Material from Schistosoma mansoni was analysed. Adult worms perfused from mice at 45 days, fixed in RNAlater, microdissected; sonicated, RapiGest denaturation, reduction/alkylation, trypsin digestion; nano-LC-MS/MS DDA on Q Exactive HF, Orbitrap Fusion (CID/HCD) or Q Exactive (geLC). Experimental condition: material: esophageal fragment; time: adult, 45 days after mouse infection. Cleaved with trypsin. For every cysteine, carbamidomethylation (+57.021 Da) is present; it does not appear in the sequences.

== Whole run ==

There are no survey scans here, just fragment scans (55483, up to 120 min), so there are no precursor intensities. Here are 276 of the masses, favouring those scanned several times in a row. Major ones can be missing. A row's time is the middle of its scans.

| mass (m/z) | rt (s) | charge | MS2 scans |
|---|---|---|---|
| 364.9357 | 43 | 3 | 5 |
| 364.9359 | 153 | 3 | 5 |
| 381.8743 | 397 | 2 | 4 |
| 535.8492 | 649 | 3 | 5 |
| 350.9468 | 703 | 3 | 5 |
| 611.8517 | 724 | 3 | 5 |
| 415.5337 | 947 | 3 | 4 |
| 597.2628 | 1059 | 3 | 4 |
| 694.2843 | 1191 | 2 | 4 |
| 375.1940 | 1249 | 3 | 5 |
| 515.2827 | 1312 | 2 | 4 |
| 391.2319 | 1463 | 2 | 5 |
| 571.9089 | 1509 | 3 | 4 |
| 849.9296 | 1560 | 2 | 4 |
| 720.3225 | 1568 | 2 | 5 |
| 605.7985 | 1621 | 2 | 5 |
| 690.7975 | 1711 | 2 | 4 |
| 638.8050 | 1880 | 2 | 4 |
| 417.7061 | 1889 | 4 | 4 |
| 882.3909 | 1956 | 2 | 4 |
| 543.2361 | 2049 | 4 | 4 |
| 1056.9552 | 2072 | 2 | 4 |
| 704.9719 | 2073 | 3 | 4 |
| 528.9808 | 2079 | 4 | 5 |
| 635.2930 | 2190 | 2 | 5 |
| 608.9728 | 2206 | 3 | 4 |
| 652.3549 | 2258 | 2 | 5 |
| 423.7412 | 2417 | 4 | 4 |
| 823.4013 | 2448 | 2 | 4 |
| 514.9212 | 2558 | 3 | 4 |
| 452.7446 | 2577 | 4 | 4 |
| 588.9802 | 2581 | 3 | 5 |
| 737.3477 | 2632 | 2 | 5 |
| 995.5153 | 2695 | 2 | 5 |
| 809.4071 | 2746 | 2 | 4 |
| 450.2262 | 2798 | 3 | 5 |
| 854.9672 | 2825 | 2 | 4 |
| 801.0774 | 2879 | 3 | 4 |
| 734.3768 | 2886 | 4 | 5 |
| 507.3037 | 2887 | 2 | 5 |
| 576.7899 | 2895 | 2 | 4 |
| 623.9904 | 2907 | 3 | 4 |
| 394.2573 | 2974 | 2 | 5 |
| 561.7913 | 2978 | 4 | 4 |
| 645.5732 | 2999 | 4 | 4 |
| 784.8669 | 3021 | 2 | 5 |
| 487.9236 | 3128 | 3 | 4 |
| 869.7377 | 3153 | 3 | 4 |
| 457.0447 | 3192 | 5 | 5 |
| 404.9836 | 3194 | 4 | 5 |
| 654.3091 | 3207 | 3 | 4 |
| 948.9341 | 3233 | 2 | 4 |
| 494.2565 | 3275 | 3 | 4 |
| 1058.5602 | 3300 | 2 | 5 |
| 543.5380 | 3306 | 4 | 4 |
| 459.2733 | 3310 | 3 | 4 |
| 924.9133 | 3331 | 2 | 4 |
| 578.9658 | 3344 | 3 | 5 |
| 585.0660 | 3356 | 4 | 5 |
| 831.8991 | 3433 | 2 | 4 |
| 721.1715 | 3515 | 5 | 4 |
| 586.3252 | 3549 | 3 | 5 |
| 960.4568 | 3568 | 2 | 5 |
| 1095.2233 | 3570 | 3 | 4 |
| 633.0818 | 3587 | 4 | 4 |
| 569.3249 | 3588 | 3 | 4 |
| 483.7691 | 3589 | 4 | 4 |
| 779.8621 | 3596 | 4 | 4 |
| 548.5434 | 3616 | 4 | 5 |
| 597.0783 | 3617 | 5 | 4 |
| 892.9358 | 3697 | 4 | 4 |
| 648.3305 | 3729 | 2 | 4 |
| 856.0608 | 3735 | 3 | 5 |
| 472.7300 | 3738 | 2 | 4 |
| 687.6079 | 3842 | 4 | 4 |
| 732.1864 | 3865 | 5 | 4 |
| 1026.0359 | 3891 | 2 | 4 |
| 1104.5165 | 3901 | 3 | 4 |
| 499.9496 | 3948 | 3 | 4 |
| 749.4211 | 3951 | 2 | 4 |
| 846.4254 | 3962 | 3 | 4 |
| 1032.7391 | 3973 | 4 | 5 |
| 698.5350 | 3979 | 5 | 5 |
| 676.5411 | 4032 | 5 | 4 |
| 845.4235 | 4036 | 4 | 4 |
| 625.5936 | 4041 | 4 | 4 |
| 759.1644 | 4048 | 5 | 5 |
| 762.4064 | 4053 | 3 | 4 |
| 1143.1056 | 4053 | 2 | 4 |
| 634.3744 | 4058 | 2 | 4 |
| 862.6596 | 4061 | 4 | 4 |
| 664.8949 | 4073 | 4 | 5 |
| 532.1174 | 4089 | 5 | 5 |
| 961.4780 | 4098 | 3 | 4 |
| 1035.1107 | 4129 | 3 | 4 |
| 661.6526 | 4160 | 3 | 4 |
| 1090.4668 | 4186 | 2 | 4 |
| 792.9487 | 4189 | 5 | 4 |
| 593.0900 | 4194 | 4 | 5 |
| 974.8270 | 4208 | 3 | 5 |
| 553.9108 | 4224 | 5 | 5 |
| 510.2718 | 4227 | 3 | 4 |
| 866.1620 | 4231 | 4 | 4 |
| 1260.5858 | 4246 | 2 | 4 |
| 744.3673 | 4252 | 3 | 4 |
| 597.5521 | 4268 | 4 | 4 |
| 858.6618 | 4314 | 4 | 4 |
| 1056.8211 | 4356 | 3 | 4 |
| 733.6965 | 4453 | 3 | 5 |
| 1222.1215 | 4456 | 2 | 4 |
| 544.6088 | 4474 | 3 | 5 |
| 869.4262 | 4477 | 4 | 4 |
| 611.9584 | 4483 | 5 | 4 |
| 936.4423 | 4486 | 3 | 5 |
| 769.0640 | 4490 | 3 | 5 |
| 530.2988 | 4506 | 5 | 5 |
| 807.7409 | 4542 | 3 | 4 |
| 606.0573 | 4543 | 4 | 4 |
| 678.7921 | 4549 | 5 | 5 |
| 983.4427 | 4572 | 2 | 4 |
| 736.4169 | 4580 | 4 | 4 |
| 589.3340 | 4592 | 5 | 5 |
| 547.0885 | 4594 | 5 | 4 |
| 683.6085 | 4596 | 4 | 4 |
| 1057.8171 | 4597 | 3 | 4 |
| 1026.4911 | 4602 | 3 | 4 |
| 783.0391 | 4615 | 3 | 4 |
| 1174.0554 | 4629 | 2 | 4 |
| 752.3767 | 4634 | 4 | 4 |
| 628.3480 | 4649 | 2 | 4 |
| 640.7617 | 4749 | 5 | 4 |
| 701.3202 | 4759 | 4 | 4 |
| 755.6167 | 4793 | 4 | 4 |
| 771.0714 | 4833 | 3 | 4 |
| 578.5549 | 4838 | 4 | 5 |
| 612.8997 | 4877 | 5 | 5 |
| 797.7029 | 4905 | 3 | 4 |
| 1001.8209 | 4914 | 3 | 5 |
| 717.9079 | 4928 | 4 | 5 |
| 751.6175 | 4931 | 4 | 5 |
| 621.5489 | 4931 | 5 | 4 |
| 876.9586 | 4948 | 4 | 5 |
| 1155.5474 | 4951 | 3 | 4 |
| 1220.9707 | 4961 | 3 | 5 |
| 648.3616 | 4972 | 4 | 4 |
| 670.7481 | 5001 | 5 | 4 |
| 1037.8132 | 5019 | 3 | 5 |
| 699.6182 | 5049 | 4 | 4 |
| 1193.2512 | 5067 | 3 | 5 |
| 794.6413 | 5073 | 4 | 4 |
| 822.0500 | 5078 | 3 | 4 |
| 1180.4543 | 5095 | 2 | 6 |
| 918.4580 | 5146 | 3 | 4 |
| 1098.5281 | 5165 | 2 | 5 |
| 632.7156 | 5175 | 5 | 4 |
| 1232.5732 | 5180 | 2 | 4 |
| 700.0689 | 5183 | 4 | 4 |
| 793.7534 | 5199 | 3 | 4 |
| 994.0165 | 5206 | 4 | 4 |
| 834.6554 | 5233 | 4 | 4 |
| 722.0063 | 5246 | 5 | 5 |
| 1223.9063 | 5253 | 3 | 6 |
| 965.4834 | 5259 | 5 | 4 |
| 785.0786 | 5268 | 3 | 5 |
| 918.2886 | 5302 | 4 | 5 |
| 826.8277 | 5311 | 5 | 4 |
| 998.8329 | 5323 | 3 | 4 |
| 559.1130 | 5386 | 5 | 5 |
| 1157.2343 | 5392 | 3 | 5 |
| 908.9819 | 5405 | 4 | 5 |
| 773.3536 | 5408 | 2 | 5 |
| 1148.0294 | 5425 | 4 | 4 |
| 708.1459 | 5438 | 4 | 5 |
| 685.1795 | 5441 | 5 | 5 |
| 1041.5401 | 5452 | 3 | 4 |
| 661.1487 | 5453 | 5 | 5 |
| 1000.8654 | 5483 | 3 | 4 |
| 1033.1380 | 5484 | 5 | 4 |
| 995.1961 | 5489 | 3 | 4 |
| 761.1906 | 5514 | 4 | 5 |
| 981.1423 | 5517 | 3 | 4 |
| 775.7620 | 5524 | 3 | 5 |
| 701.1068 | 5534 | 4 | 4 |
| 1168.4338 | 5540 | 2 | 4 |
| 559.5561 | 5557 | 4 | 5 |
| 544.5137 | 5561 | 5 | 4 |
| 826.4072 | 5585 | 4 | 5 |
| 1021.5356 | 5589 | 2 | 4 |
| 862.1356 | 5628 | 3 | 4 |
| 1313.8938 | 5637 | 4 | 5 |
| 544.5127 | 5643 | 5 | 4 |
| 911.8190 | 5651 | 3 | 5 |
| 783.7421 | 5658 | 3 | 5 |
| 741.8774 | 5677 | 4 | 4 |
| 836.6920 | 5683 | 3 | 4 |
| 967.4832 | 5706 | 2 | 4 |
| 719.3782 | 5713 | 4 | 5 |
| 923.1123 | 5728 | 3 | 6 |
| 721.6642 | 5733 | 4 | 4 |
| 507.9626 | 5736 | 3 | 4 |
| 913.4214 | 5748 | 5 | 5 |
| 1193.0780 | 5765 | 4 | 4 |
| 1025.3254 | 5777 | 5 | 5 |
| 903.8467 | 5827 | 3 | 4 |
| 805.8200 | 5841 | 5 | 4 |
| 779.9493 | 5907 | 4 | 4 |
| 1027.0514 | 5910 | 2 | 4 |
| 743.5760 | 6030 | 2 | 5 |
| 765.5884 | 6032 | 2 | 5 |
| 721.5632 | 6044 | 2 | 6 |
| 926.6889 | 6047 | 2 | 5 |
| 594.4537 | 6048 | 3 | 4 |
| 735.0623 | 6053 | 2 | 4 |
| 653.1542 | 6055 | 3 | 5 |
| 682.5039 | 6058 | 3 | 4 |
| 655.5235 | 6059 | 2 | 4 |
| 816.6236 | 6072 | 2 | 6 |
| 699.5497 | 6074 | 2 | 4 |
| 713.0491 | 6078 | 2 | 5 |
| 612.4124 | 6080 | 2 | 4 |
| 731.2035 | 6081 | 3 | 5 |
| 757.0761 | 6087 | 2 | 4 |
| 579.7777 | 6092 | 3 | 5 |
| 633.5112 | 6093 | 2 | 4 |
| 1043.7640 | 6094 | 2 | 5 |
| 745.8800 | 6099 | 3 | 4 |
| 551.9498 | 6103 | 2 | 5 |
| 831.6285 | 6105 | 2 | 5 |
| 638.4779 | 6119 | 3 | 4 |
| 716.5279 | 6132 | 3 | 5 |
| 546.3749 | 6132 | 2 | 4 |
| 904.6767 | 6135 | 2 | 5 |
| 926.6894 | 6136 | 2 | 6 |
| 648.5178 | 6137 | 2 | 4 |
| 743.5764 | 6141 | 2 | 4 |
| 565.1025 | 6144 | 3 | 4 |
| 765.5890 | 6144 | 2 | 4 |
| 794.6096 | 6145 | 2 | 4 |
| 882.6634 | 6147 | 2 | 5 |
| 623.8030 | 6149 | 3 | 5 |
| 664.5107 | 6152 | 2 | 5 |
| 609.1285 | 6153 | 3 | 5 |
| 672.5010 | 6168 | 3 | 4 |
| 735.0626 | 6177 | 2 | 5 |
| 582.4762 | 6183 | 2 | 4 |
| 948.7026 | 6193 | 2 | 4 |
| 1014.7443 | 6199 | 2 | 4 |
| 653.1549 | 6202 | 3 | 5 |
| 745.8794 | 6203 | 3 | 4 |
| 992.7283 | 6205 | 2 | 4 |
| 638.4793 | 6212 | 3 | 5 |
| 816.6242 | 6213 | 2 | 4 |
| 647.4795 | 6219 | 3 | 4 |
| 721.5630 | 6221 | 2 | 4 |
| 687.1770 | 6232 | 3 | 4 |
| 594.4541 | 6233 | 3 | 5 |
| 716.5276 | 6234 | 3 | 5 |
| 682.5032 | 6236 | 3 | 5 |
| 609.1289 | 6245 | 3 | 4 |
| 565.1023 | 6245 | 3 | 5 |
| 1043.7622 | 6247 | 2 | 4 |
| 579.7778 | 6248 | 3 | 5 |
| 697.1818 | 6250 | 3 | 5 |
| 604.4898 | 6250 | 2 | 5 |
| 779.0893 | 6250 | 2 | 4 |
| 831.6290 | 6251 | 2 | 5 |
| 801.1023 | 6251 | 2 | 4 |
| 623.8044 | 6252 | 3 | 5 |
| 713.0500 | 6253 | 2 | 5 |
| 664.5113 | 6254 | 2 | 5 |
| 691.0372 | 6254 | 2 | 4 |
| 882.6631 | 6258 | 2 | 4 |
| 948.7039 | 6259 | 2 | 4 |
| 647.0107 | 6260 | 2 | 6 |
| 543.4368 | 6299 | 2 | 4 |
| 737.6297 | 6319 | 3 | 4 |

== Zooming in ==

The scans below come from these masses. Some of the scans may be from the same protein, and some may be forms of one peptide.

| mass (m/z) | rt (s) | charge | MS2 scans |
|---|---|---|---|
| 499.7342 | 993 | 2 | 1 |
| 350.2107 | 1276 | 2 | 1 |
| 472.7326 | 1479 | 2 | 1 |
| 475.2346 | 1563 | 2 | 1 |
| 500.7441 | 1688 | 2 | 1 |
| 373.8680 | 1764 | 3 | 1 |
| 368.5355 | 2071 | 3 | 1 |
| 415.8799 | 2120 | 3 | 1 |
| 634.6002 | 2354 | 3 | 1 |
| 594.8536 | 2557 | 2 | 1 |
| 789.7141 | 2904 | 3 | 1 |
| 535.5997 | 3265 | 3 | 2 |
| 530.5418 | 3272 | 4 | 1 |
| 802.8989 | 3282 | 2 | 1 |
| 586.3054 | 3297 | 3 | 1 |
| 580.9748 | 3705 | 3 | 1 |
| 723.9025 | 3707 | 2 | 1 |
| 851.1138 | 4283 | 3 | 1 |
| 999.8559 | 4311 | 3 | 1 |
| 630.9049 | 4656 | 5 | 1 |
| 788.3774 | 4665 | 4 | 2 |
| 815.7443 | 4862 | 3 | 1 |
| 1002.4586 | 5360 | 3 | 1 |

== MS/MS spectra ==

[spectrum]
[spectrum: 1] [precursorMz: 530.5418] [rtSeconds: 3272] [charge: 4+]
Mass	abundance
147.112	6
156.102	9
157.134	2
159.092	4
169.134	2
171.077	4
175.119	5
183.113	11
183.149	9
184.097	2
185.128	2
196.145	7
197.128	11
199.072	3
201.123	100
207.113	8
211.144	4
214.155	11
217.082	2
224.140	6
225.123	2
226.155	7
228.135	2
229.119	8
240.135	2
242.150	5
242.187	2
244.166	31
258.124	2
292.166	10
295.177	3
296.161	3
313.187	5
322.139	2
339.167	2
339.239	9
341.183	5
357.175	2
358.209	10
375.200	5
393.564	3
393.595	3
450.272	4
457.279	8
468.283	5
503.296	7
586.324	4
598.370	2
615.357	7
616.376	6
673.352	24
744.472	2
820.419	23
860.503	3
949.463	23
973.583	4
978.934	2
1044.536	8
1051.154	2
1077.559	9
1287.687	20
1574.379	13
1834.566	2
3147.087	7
Peptide candidates:
* DLQLAYKPLKEFSEVNPK (0.99)
Assigned peaks: y1+ (147.11), LA-CO internal (157.13), PL-CO internal (183.15), LA internal (185.13), SE-H2O internal (199.07), a2+ (201.12), PL internal (211.14), LQ-CO internal (214.16), SE internal (217.08), y2-H2O+ (226.16), b2+ (229.12), LQ internal (242.15), LK internal (242.19), y2+ (244.17), YK internal (292.17), QLA internal (313.19), b3-H2O+ (339.17), KPL internal (339.24), y3-NH3+ (341.18), b3+ (357.18), y3+ (358.21), y4+ (457.28), PLKE internal (468.28), y5+ (586.32), y6+ (673.35), y7+ (820.42), y8+ (949.46), y9+ (1077.56), y11+ (1287.69)

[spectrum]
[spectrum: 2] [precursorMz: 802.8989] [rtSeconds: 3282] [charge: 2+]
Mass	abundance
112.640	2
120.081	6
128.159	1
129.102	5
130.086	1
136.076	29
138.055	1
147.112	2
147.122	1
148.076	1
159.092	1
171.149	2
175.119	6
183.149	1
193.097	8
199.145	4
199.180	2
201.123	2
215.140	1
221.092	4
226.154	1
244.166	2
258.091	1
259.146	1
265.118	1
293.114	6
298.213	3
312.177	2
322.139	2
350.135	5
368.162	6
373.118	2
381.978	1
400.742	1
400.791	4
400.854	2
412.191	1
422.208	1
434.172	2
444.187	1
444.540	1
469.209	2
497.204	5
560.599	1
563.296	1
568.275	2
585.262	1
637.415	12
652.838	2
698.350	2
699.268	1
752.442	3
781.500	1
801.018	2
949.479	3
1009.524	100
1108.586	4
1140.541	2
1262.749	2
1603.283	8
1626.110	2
Peptide candidates:
* FGYEVPCDVLLHR (0.99)
Assigned peaks: Imm-F (120.08), Imm-Y (136.08), y1+ (175.12), GY-CO internal (193.10), GY internal (221.09), PC internal (258.09), YE-CO internal (265.12), YE internal (293.11), y2+ (312.18), GYE internal (350.14), b3+ (368.16), PCD internal (373.12), a4+ (469.21), b4+ (497.20), y5+ (637.42), PCDVLL internal (698.35), y6+ (752.44), y8+ (1009.52), y9+ (1108.59)

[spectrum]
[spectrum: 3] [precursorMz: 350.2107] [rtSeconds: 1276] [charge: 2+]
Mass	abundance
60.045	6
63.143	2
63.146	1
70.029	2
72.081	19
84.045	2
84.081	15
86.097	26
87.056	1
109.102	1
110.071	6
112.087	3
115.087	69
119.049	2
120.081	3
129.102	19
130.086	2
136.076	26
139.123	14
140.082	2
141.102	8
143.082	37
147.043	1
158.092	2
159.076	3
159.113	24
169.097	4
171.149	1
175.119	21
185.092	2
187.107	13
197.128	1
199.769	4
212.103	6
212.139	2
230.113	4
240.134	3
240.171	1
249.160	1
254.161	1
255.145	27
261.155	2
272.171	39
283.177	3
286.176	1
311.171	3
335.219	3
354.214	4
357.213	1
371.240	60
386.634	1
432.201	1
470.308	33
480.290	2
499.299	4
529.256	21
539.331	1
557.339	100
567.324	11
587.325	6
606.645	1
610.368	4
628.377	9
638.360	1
Peptide candidates:
* AASVVPR (0.99)
Assigned peaks: Imm-S (60.05), Imm-V (72.08), Imm-R-NH3 (112.09), a2+ (115.09), b2+ (143.08), y1-NH3+ (158.09), AS internal (159.08), SV-CO internal (159.11), SV-H2O internal (169.10), y1+ (175.12), SV internal (187.11), VP internal (197.13), b3-H2O+ (212.10), b3+ (230.11), y2-H2O+ (254.16), y2-NH3+ (255.15), y2+ (272.17), SVV internal (286.18), b4-H2O+ (311.17), y3-NH3+ (354.21), ASVV internal (357.21), y3+ (371.24), y4+ (470.31), y5-H2O+ (539.33), y5+ (557.34), y6-H2O+ (610.37), y6+ (628.38)

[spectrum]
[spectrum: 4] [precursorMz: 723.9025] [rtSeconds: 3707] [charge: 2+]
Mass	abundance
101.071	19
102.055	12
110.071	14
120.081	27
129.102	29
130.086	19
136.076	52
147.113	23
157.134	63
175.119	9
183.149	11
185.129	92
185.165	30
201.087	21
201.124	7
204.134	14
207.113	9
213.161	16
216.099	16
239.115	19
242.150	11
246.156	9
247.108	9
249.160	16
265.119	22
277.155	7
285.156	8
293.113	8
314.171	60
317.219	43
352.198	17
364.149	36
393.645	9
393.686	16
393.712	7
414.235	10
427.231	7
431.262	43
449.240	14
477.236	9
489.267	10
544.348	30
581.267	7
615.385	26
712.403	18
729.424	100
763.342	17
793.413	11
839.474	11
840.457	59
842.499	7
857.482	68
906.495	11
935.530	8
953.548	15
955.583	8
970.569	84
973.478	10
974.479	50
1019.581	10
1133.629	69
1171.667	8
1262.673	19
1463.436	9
Peptide candidates:
* IAEYLQNALNGLK (0.99)
Assigned peaks: Imm-Q (101.07), Imm-E (102.06), y1-H2O+ (129.10), y1-NH3+ (130.09), Imm-Y (136.08), y1+ (147.11), a2+ (157.13), b2+ (185.13), AE internal (201.09), LQ internal (242.15), YL-CO internal (249.16), EY-CO internal (265.12), YL internal (277.16), LNG internal (285.16), EY internal (293.11), b3+ (314.17), y3+ (317.22), AEY internal (364.15), y4-NH3+ (414.24), LQNA internal (427.23), y4+ (431.26), a4+ (449.24), b4+ (477.24), y5+ (544.35), y6+ (615.39), y7-NH3+ (712.40), y7+ (729.42), y8-NH3+ (840.46), y8+ (857.48), y9-NH3+ (953.55), y9+ (970.57), y10+ (1133.63), y11+ (1262.67)

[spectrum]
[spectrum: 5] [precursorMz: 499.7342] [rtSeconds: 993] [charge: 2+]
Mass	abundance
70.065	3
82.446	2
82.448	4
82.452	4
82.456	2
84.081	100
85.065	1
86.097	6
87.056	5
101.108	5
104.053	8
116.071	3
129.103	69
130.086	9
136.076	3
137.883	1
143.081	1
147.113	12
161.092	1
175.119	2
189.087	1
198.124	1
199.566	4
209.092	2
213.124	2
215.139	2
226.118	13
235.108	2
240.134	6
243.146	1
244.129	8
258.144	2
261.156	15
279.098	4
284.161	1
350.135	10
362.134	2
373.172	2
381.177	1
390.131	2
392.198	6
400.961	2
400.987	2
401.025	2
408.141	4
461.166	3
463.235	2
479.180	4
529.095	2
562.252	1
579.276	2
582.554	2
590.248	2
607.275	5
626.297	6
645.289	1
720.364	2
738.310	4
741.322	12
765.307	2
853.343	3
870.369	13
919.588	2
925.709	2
Peptide candidates:
* KEDYAMNK (0.99)
Assigned peaks: Imm-K-NH3 (84.08), Imm-N (87.06), a1+ (101.11), Imm-M (104.05), y1-H2O+ (129.10), y1-NH3+ (130.09), Imm-Y (136.08), y1+ (147.11), b2-H2O+ (240.13), y2-H2O+ (243.15), y2-NH3+ (244.13), b2+ (258.14), y2+ (261.16), DYA internal (350.14), b3+ (373.17), EDY-H2O internal (390.13), y3+ (392.20), EDY internal (408.14), y4+ (463.24), EDYA internal (479.18), a5+ (579.28), b5-NH3+ (590.25), b5+ (607.28), y5+ (626.30), b6+ (738.31), y6+ (741.32), y7-NH3+ (853.34), y7+ (870.37)

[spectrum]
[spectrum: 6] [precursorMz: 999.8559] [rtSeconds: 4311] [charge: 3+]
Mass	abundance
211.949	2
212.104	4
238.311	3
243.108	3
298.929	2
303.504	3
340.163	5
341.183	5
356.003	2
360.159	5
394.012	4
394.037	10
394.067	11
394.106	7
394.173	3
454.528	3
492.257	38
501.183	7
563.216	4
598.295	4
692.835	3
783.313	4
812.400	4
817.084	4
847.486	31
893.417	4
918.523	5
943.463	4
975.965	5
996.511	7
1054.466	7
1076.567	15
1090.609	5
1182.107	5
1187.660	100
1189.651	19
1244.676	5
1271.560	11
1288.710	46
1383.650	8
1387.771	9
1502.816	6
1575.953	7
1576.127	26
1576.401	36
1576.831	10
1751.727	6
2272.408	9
Peptide candidates:
* IPYTHVDVAGSAGDINVTPTAAPLLMFAR (0.90)
Assigned peaks: PTAA internal (341.18), PYTHV internal (598.30), y7+ (847.49), y8+ (918.52), b9+ (996.51), y10+ (1090.61), y11+ (1187.66), y12+ (1288.71), b14+ (1383.65), y13+ (1387.77)

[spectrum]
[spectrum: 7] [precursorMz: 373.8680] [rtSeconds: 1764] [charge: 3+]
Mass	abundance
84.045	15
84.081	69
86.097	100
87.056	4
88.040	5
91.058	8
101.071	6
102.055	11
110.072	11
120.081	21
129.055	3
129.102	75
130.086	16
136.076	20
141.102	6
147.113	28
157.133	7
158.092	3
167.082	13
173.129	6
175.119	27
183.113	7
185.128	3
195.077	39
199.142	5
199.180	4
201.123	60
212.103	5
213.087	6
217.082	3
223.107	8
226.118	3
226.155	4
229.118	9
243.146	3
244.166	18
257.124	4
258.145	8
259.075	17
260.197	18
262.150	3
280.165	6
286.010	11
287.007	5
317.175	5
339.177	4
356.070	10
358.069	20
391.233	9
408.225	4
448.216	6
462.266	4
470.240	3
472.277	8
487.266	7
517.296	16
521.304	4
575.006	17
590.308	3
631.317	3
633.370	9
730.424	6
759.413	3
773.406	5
Peptide candidates:
* EM[+15.9949]LPNKFPK (0.98)
Assigned peaks: Imm-E-H2O (84.05), Imm-K-NH3 (84.08), Imm-L/I (86.10), Imm-N (87.06), a1+ (102.06), Imm-F (120.08), y1-H2O+ (129.10), y1-NH3+ (130.09), y1+ (147.11), b2-CH4SO+ (213.09), y2-H2O+ (226.16), y2+ (244.17), b2-H2O+ (259.08), y3+ (391.23), y8-NH3++ (487.27), y5+ (633.37), y6+ (730.42)

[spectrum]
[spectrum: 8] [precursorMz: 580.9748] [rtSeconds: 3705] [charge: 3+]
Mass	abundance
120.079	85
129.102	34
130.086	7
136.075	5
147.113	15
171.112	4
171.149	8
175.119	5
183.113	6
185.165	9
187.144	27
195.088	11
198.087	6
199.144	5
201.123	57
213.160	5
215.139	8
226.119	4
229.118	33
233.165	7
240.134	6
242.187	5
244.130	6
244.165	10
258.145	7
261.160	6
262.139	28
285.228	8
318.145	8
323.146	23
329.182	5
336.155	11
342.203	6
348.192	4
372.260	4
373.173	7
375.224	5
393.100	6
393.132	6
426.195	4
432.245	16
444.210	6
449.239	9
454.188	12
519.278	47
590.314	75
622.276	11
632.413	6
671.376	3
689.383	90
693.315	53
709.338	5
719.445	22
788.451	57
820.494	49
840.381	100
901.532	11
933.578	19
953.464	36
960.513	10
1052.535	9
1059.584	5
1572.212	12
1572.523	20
Peptide candidates:
* GHQMPAAFLVVASGLDK (0.99)
Assigned peaks: Imm-F (120.08), y1-H2O+ (129.10), y1-NH3+ (130.09), y1+ (147.11), VA internal (171.11), VV-CO internal (171.15), LV-CO internal (185.17), b2+ (195.09), VV internal (199.14), LV internal (213.16), FL-CO internal (233.17), PAA internal (240.13), y2-H2O+ (244.13), VAS internal (258.15), FL internal (261.16), y2+ (262.14), b3+ (323.15), ASGL internal (329.18), SGLD internal (373.17), y3+ (375.22), y4+ (432.25), b4+ (454.19), y5+ (519.28), y6+ (590.31), b6+ (622.28), y7-H2O+ (671.38), y7+ (689.38), b7+ (693.32), y8+ (788.45), b8+ (840.38), y9+ (901.53), b9+ (953.46), b10+ (1052.54)
Likely co-fragmented peptide: DLLTSFLKPK (2+, m/z 581.35): b2+ (229.12), y2+ (244.17), b3+ (342.20), y3+ (372.26), y5+ (632.41), y6+ (719.45), y7+ (820.49), y8+ (933.58)

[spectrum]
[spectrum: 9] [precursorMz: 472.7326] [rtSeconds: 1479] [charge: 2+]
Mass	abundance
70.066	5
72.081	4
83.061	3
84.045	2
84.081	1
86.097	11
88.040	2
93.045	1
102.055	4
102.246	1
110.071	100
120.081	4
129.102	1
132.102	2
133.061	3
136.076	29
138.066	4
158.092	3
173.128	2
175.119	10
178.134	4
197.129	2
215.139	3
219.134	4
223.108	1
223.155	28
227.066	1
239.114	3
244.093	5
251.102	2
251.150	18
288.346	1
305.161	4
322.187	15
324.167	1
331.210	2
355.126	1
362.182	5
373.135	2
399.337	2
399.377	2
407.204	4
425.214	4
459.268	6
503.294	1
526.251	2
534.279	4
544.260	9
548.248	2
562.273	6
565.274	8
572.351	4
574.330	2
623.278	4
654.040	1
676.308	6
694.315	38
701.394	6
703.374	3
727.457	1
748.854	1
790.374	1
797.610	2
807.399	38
Peptide candidates:
* HLENEFR (0.99)
Assigned peaks: Imm-E-H2O (84.05), Imm-L/I (86.10), Imm-E (102.06), Imm-H (110.07), Imm-F (120.08), y1-NH3+ (158.09), y1+ (175.12), a2+ (223.16), EN internal (244.09), b2+ (251.15), y2-NH3+ (305.16), y2+ (322.19), ENE-H2O internal (355.13), b3-H2O+ (362.18), ENE internal (373.14), y4-NH3+ (548.25), y4+ (565.27), b5+ (623.28), y5-H2O+ (676.31), y5+ (694.32), y6-NH3+ (790.37), y6+ (807.40)

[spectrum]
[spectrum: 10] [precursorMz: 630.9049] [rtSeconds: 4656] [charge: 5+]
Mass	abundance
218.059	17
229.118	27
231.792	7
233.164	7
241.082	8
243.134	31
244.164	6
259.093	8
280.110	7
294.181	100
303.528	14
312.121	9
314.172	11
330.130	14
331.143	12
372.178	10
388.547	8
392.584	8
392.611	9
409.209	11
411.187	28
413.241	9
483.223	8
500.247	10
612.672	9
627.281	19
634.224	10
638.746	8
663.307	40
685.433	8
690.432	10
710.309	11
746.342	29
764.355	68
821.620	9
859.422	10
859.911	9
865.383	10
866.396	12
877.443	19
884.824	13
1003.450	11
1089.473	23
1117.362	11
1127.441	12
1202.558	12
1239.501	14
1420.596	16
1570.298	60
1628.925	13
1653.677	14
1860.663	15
Peptide candidates:
* KQENYTLEEAVELAIGCLSHTHSMDFK (0.90)
Assigned peaks: GC internal (218.06), VE internal (229.12), EE-H2O internal (241.08), LE internal (243.13), EE internal (259.09), y2+ (294.18), EEA-H2O internal (312.12), ELA internal (314.17), EEA internal (330.13), IGC internal (331.14), LEE internal (372.18), y3+ (409.21), AVEL internal (413.24), b4-NH3+ (483.22), b4+ (500.25), y5+ (627.28), b5+ (663.31), y12++ (710.31), b6-H2O+ (746.34), b6+ (764.36), b7-H2O+ (859.42), y7+ (865.38), b7+ (877.44), y9+ (1089.47), y10+ (1202.56)

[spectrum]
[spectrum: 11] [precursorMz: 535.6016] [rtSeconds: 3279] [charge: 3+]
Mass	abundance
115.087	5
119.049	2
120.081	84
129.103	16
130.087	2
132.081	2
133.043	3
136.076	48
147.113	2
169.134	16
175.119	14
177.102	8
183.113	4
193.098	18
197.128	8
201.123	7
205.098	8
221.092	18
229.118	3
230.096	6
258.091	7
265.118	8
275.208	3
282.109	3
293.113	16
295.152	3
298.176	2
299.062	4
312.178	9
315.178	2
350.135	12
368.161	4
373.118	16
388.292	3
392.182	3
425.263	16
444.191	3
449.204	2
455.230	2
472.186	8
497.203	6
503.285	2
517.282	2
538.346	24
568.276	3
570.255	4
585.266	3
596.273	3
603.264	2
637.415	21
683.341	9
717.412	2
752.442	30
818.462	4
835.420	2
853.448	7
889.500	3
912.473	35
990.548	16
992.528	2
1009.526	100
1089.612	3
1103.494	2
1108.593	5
The same neutral mass as scan 2, in a different charge state and at about the same time. The peaks in common include scan 2's b3+, b4+, y1+, y2+, y5+, y6+, y8+ and y9+.
Peptide candidates:
* FGYEVPCDVLLHR (0.99)
Assigned peaks: Imm-F (120.08), Imm-C(cam) (133.04), Imm-Y (136.08), VP-CO internal (169.13), y1+ (175.12), a2+ (177.10), GY-CO internal (193.10), VP internal (197.13), EV-CO internal (201.12), b2+ (205.10), GY internal (221.09), EV internal (229.12), PC-CO internal (230.10), PC internal (258.09), YE-CO internal (265.12), YE internal (293.11), y2-NH3+ (295.15), y2+ (312.18), GYE internal (350.14), b3+ (368.16), PCD internal (373.12), YEV internal (392.18), y3+ (425.26), GYEV internal (449.20), VPCD internal (472.19), b4+ (497.20), y4+ (538.35), a5+ (568.28), PCDVL internal (585.27), b5+ (596.27), y5+ (637.42), y6+ (752.44), y7+ (912.47), y8+ (1009.53), y9+ (1108.59)
Likely co-fragmented peptide: KYYDLLGVPVTATEAEIKK (4+, m/z 535.30): y1+ (147.11), y2+ (275.21), y3+ (388.29), b3+ (455.23), b4+ (570.26), b5+ (683.34), y6+ (717.41), y7+ (818.46), b7+ (853.45), y8+ (889.50), y9+ (990.55), y10+ (1089.61)

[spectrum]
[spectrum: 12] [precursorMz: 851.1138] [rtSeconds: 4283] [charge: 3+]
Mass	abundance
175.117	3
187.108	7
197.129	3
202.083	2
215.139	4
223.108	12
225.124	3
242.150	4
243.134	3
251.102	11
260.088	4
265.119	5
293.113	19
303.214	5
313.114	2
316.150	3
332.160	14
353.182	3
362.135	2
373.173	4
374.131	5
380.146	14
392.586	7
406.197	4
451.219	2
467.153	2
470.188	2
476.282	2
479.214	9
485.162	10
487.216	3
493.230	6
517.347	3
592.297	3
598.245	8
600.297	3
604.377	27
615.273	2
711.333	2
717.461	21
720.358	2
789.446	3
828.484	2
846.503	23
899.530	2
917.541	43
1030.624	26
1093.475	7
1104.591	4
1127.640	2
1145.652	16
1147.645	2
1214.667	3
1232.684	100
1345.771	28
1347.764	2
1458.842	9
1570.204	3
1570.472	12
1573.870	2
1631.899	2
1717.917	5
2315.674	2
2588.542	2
Peptide candidates:
* VSYELQNSGDLISDIAEISTIRK (0.99)
Assigned peaks: b2+ (187.11), TI-H2O internal (197.13), NS internal (202.08), TI internal (215.14), SY-CO internal (223.11), EL-H2O internal (225.12), LQ internal (242.15), EL internal (243.13), SY internal (251.10), SGD internal (260.09), YE-CO internal (265.12), YE internal (293.11), y2+ (303.21), ISD internal (316.15), b3-H2O+ (332.16), SYE-H2O internal (362.14), SGDL internal (373.17), NSGD internal (374.13), SYE internal (380.15), YEL internal (406.20), a4+ (451.22), b4+ (479.21), SYEL internal (493.23), y4+ (517.35), b5+ (592.30), y5+ (604.38), y6+ (717.46), b6+ (720.36), y7+ (846.50), y8-H2O+ (899.53), y8+ (917.54), y9+ (1030.62), b10+ (1093.48), y10-H2O+ (1127.64), y10+ (1145.65), y11-H2O+ (1214.67), y11+ (1232.68), y12+ (1345.77), y13+ (1458.84), y14+ (1573.87), y16+ (1717.92)

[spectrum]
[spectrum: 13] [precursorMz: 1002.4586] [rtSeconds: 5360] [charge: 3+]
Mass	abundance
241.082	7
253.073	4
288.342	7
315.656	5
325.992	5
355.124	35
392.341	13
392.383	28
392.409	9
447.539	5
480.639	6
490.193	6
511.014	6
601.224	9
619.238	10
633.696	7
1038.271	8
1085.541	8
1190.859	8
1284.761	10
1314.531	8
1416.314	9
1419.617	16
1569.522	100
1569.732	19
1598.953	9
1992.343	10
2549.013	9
Peptide candidates:
* [-17.0265]-QENYTLEEAVELAIGCLSHTHSMDFK (0.60)
Assigned peaks: b2+ (241.08), b3+ (355.12), b5-H2O+ (601.22), b5+ (619.24), y12+ (1419.62), b14-NH3+ (1569.73)

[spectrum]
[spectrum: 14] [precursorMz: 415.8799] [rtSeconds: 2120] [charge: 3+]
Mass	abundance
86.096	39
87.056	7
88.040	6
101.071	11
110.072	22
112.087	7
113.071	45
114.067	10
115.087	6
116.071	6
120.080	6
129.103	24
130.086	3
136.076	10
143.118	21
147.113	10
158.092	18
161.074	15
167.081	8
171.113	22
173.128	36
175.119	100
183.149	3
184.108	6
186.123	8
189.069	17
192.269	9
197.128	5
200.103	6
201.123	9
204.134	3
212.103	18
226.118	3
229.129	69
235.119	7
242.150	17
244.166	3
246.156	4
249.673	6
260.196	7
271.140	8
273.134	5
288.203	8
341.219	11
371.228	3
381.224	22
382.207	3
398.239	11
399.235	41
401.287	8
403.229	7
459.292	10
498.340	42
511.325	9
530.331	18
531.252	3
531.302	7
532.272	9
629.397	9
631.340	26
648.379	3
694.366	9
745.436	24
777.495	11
Peptide candidates:
* GNDCAVVAAQLK (0.90)
Assigned peaks: Imm-L/I (86.10), Imm-N (87.06), Imm-D (88.04), Imm-Q (101.07), y1-H2O+ (129.10), y1-NH3+ (130.09), y1+ (147.11), y2+ (260.20), y3-NH3+ (371.23), y4+ (459.29), y5+ (530.33), y6+ (629.40)
Likely co-fragmented peptide: GMVPNPHLGPPK (3+, m/z 415.23): b2+ (189.07), y2+ (244.17), y3+ (341.22), y4+ (398.24), y5+ (511.33), y6+ (648.38), y7+ (745.44)

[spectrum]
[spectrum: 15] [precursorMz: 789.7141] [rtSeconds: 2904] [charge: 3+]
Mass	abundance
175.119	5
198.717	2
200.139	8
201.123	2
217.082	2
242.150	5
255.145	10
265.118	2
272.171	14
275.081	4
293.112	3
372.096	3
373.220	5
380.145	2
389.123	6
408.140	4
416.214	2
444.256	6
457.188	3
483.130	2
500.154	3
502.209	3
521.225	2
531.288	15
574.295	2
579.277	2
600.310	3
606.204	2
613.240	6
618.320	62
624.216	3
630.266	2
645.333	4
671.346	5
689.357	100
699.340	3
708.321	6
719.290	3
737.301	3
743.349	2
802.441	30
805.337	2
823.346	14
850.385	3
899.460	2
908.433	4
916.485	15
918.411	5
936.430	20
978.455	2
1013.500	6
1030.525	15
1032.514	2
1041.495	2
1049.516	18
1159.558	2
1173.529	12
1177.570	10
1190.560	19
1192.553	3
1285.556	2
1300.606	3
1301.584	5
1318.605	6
Peptide candidates:
* AKSEYEDLLQCNNLASSATPR (0.99)
Assigned peaks: y1+ (175.12), b2+ (200.14), SE internal (217.08), LQ internal (242.15), y2-NH3+ (255.15), EY-CO internal (265.12), y2+ (272.17), CN internal (275.08), EY internal (293.11), y3+ (373.22), SEY internal (380.15), CNN internal (389.12), YED internal (408.14), b4+ (416.21), y4+ (444.26), CNNL internal (502.21), YEDL internal (521.23), y5+ (531.29), b5+ (579.28), y6-H2O+ (600.31), y6+ (618.32), y7-H2O+ (671.35), y7+ (689.36), b6+ (708.32), y8+ (802.44), b7-H2O+ (805.34), b7+ (823.35), y9-NH3+ (899.46), a8+ (908.43), y9+ (916.49), b8-H2O+ (918.41), b8+ (936.43), y10-NH3+ (1013.50), y10+ (1030.53), b9+ (1049.52), b10-H2O+ (1159.56), y11-NH3+ (1173.53), b10+ (1177.57), y11+ (1190.56), y12-H2O+ (1300.61), y12-NH3+ (1301.58), y12+ (1318.61)

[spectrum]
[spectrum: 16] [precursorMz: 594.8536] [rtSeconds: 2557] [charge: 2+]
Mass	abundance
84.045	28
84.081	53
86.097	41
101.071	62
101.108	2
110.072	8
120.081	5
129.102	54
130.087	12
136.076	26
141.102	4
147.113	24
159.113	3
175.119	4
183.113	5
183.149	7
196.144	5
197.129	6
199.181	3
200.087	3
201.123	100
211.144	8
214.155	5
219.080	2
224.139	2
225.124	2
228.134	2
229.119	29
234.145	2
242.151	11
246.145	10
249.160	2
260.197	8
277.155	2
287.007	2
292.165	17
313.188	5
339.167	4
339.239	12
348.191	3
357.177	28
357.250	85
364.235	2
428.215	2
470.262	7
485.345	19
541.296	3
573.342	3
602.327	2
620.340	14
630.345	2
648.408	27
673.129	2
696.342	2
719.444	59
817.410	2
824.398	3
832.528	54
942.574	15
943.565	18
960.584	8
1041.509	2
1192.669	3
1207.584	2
Compared with scan 1, the neutral mass is about 930.45 Da lighter. Recurring here: that scan's b2+, b3+ and y1+. Moved by the same mass: scan 1's y11+ to 357.25 (y3+ here).
Peptide candidates:
* DLQLAYKPLK (0.99)
Assigned peaks: Imm-Q-NH3 (84.05), Imm-K-NH3 (84.08), Imm-L/I (86.10), Imm-Q (101.07), Imm-K (101.11), y1-H2O+ (129.10), y1-NH3+ (130.09), Imm-Y (136.08), y1+ (147.11), PL-CO internal (183.15), a2+ (201.12), PL internal (211.14), LQ-CO internal (214.16), b2+ (229.12), LQ internal (242.15), y2+ (260.20), YK internal (292.17), QLA internal (313.19), b3-H2O+ (339.17), y3-H2O+ (339.24), LAY internal (348.19), b3+ (357.18), y3+ (357.25), b4+ (470.26), y4+ (485.35), b5+ (541.30), y5+ (648.41), y6+ (719.44), y7+ (832.53), y8-NH3+ (943.57), y8+ (960.58)

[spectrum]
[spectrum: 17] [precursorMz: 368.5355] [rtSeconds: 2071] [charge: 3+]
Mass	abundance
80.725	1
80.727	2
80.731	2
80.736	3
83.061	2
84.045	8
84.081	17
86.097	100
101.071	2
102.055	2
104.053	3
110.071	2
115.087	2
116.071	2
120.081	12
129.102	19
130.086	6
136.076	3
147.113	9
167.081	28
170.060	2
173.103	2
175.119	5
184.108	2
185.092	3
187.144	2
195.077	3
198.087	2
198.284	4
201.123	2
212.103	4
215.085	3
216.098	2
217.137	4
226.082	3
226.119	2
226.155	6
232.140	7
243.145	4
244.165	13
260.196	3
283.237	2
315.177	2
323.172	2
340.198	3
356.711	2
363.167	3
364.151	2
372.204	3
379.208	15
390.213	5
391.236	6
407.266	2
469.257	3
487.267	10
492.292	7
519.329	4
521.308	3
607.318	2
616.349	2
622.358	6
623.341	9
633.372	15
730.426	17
Against scan 7, the neutral mass is about 16.00 Da lighter. The peaks in common include scan 7's y1+, y2+, y3+, y5+ and y6+.
Peptide candidates:
* EMLPNKFPK (0.99)
Assigned peaks: Imm-E-H2O (84.05), Imm-K-NH3 (84.08), Imm-L/I (86.10), a1+ (102.06), Imm-M (104.05), Imm-F (120.08), y1-H2O+ (129.10), y1-NH3+ (130.09), y1+ (147.11), PN-CO internal (184.11), PN internal (212.10), y2-H2O+ (226.16), NK internal (243.15), y2+ (244.17), PNK internal (340.20), NKF internal (390.21), y3+ (391.24), PNKF internal (487.27), y4+ (519.33), y5-NH3+ (616.35), y5+ (633.37), y6+ (730.43)

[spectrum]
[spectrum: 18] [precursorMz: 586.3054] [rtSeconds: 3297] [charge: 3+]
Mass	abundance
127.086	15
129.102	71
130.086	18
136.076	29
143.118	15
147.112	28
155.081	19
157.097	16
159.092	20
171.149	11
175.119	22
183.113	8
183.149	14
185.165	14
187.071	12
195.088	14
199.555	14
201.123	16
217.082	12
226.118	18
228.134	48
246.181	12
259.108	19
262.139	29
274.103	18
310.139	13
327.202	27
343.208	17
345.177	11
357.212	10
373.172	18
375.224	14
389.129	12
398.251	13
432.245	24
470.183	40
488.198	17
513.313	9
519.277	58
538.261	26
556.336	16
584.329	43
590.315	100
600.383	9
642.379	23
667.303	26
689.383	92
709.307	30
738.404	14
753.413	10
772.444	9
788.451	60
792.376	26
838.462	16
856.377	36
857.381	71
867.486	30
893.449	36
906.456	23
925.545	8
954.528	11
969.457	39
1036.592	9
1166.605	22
Relative to scan 8, the neutral mass is about 15.99 Da heavier. Recurring here: that scan's y1+, y2+, y3+, y4+, y5+, y6+, y7+ and y8+. Moved by the same mass: that scan's b4+ to 470.18, b7+ to 709.31, b8+ to 856.38, b9+ to 969.46.
Peptide candidates:
* GHQM[+15.9949]PAAFLVVASGLDK (0.99)
Assigned peaks: y1-H2O+ (129.10), y1-NH3+ (130.09), y1+ (147.11), b2+ (195.09), y2+ (262.14), y3-H2O+ (357.21), SGLD internal (373.17), y3+ (375.22), y4+ (432.25), b4+ (470.18), y5+ (519.28), y6+ (590.32), y7+ (689.38), b7+ (709.31), y8+ (788.45), b8-CH4SO+ (792.38), b8+ (856.38), b9+ (969.46)

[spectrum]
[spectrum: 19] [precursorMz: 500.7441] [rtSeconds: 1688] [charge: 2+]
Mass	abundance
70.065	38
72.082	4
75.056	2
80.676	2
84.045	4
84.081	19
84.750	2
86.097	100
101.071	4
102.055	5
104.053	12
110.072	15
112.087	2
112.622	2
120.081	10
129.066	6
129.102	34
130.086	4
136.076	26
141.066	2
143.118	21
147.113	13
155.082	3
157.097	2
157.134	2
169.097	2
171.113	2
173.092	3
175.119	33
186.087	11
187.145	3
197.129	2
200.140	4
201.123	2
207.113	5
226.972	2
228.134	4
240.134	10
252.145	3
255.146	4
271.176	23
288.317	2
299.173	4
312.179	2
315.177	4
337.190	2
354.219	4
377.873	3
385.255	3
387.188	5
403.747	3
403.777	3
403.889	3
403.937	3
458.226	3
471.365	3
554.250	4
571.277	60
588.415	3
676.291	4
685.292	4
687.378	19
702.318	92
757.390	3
Peptide candidates:
* AGGIMAGMHR (0.99)
Assigned peaks: Imm-L/I (86.10), a2+ (101.07), Imm-M (104.05), Imm-H (110.07), Imm-R-NH3 (112.09), b2+ (129.07), GI-CO internal (143.12), GI internal (171.11), y1+ (175.12), b3+ (186.09), GGI internal (228.13), a4+ (271.18), b4+ (299.17), y2+ (312.18), y5-NH3+ (554.25), y5+ (571.28), y6-NH3+ (685.29), y6+ (702.32)

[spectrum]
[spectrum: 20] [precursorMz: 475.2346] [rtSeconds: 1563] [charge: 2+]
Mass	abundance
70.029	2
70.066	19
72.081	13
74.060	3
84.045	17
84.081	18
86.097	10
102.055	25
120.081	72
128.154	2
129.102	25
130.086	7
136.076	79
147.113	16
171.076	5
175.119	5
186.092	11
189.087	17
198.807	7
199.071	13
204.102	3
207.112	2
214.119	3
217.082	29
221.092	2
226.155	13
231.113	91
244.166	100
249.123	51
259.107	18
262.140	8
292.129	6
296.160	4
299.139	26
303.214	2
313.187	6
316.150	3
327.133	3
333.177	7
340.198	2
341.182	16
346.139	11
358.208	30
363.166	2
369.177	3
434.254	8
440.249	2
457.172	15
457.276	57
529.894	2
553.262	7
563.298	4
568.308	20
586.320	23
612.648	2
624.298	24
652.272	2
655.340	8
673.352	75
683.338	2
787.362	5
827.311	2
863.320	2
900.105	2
Relative to scan 1, the neutral mass is about 1169.68 Da lighter. Shared peaks include that scan's y1+, y2+, y3+, y4+, y5+ and y6+.
Peptide candidates:
* EFSEVNPK (0.99)
Assigned peaks: Imm-P (70.07), Imm-V (72.08), Imm-E-H2O (84.05), Imm-K-NH3 (84.08), a1+ (102.06), Imm-F (120.08), y1-H2O+ (129.10), y1-NH3+ (130.09), y1+ (147.11), SE-CO internal (189.09), SE-H2O internal (199.07), VN internal (214.12), SE internal (217.08), y2-H2O+ (226.16), y2+ (244.17), a2+ (249.12), b2-H2O+ (259.11), SEV internal (316.15), y3-H2O+ (340.20), y3-NH3+ (341.18), b3-H2O+ (346.14), y3+ (358.21), y4-NH3+ (440.25), y4+ (457.28), y5-H2O+ (568.31), y5+ (586.32), y6-H2O+ (655.34), y6+ (673.35)
Likely co-fragmented peptide: YYAGYADK (2+, m/z 475.72): y2+ (262.14), b2+ (327.13), y3+ (333.18), y5+ (553.26), y6+ (624.30), y7+ (787.36)

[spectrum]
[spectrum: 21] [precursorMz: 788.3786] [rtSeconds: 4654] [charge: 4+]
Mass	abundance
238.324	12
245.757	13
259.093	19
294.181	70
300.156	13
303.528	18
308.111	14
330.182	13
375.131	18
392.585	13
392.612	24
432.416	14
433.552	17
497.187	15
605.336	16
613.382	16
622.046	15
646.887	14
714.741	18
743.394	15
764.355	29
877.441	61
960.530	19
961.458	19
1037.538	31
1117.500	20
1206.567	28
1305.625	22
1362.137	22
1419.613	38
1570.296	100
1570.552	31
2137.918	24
The same neutral mass as scan 10, in a different charge state and at about the same time. Shared peaks include scan 10's b6+, b7+ and y2+.
Peptide candidates:
* KQENYTLEEAVELAIGCLSHTHSMDFK (0.60)
Assigned peaks: y2+ (294.18), EAV internal (300.16), b6+ (764.36), b7+ (877.44), b10+ (1206.57), b11+ (1305.63), y12+ (1419.61)

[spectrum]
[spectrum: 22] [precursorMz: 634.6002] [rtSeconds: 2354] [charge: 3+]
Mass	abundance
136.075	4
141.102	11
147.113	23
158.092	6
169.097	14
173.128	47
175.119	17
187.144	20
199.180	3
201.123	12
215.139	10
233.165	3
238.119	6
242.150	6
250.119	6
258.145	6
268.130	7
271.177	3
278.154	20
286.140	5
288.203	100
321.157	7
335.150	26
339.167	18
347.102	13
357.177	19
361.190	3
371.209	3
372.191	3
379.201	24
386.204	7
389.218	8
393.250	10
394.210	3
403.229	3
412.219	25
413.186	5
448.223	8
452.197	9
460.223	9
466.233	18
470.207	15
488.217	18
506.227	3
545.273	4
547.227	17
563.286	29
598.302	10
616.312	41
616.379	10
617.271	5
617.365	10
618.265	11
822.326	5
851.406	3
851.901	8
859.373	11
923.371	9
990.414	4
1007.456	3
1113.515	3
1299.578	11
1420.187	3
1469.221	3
Peptide candidates:
* LTDSTGCIMTGM[+15.9949]APDCR (0.90)
Assigned peaks: y1-NH3+ (158.09), y1+ (175.12), a2+ (187.14), b2+ (215.14), y2+ (335.15), y4+ (547.23), y5+ (618.27), y7+ (822.33), y8-CH4SO+ (859.37), y8+ (923.37), y9-CH4SO+ (990.41)

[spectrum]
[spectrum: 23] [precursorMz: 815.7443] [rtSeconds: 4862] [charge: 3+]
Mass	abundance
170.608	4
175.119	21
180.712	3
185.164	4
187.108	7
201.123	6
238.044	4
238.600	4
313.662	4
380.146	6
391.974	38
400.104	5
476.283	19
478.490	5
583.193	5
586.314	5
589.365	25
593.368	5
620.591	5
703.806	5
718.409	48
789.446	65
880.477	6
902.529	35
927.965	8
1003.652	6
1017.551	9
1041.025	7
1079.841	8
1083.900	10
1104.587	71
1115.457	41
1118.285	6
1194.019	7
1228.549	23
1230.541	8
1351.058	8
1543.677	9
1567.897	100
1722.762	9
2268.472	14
Peptide candidates:
* VSYELQNSGDLISDIAEISTIR and a sodium ion in place of a proton (+21.982 Da), position not fixed by the fragments (0.90)
Assigned peaks: y1+ (175.12), b2+ (187.11), IS internal (201.12), y4+ (476.28), y5+ (589.37), y6+ (718.41), y7+ (789.45), y8+ (902.53), y9+ (1017.55), y10+ (1104.59), b10+ (1115.46), b11+ (1228.55), b14+ (1543.68)

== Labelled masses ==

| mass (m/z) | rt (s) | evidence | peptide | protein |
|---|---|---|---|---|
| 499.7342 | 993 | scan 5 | KEDYAMNK | Leucine aminopeptidase (M17 family) (A0A3Q0KDV4) |
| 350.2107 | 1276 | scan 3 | AASVVPR | Leucine aminopeptidase (M17 family) (A0A3Q0KDV4) |
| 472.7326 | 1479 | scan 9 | HLENEFR | Proteasome subunit alpha type-6 (A0A3Q0KVA6) |
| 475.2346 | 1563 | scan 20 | EFSEVNPK | Leucine aminopeptidase (M17 family) (A0A3Q0KDV4) |
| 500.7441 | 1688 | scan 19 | AGGIMAGMHR | Leucine aminopeptidase (M17 family) (A0A3Q0KDV4) |
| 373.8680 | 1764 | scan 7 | EM[+15.9949]LPNKFPK | Leucine aminopeptidase (M17 family) (A0A3Q0KDV4) |
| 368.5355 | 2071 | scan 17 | EMLPNKFPK | Leucine aminopeptidase (M17 family) (A0A3Q0KDV4) |
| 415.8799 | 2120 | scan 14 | GNDCAVVAAQLK | Proteasome subunit alpha type-6 (A0A3Q0KVA6) |
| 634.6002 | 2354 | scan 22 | LTDSTGCIMTGM[+15.9949]APDCR | Proteasome subunit alpha type-6 (A0A3Q0KVA6) |
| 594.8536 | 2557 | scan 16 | DLQLAYKPLK | Leucine aminopeptidase (M17 family) (A0A3Q0KDV4) |
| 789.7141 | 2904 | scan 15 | AKSEYEDLLQCNNLASSATPR | Leucine aminopeptidase (M17 family) (A0A3Q0KDV4) |
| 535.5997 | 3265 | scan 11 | FGYEVPCDVLLHR | Proteasome subunit alpha type-6 (A0A3Q0KVA6) |
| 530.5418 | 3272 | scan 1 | DLQLAYKPLKEFSEVNPK | Leucine aminopeptidase (M17 family) (A0A3Q0KDV4) |
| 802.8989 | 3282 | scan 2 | FGYEVPCDVLLHR | Proteasome subunit alpha type-6 (A0A3Q0KVA6) |
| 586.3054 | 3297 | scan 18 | GHQM[+15.9949]PAAFLVVASGLDK | Leucine aminopeptidase (M17 family) (A0A3Q0KDV4) |
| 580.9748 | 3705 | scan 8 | GHQMPAAFLVVASGLDK | Leucine aminopeptidase (M17 family) (A0A3Q0KDV4) |
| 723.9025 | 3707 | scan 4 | IAEYLQNALNGLK | Leucine aminopeptidase (M17 family) (A0A3Q0KDV4) |
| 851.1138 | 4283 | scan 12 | VSYELQNSGDLISDIAEISTIRK | Leucine aminopeptidase (M17 family) (A0A3Q0KDV4) |
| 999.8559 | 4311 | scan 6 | IPYTHVDVAGSAGDINVTPTAAPLLMFAR | Leucine aminopeptidase (M17 family) (A0A3Q0KDV4) |
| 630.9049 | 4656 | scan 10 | KQENYTLEEAVELAIGCLSHTHSMDFK | Proteasome subunit alpha type-6 (A0A3Q0KVA6) |
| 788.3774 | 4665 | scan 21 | KQENYTLEEAVELAIGCLSHTHSMDFK (uncertain) | Proteasome subunit alpha type-6 (A0A3Q0KVA6), if the peptide is right |
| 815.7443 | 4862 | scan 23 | VSYELQNSGDLISDIAEISTIR, carrying a sodium ion in place of a proton (+21.982 Da) at an undetermined site | Leucine aminopeptidase (M17 family) (A0A3Q0KDV4) |
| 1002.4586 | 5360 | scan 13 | [-17.0265]-QENYTLEEAVELAIGCLSHTHSMDFK (uncertain) | Proteasome subunit alpha type-6 (A0A3Q0KVA6), if the peptide is right |

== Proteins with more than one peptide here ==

- Scans 1, 3, 4, 5, 6, 7, 8, 12, 15, 16, 17, 18, 19, 20 and 23: 13 peptides of Leucine aminopeptidase (M17 family) (A0A3Q0KDV4). These scans cover residues 36-53, 150-158, 201-213, 236-242, 282-291, 409-476 and 485-513 of its 523 residues.
- Scans 2, 9, 10, 11, 14 and 22: 5 peptides of Proteasome subunit alpha type-6 (A0A3Q0KVA6). These scans cover residues 45-56, 73-89, 106-118 and 180-213 of its 248 residues. Scans 13 and 21 may belong here too.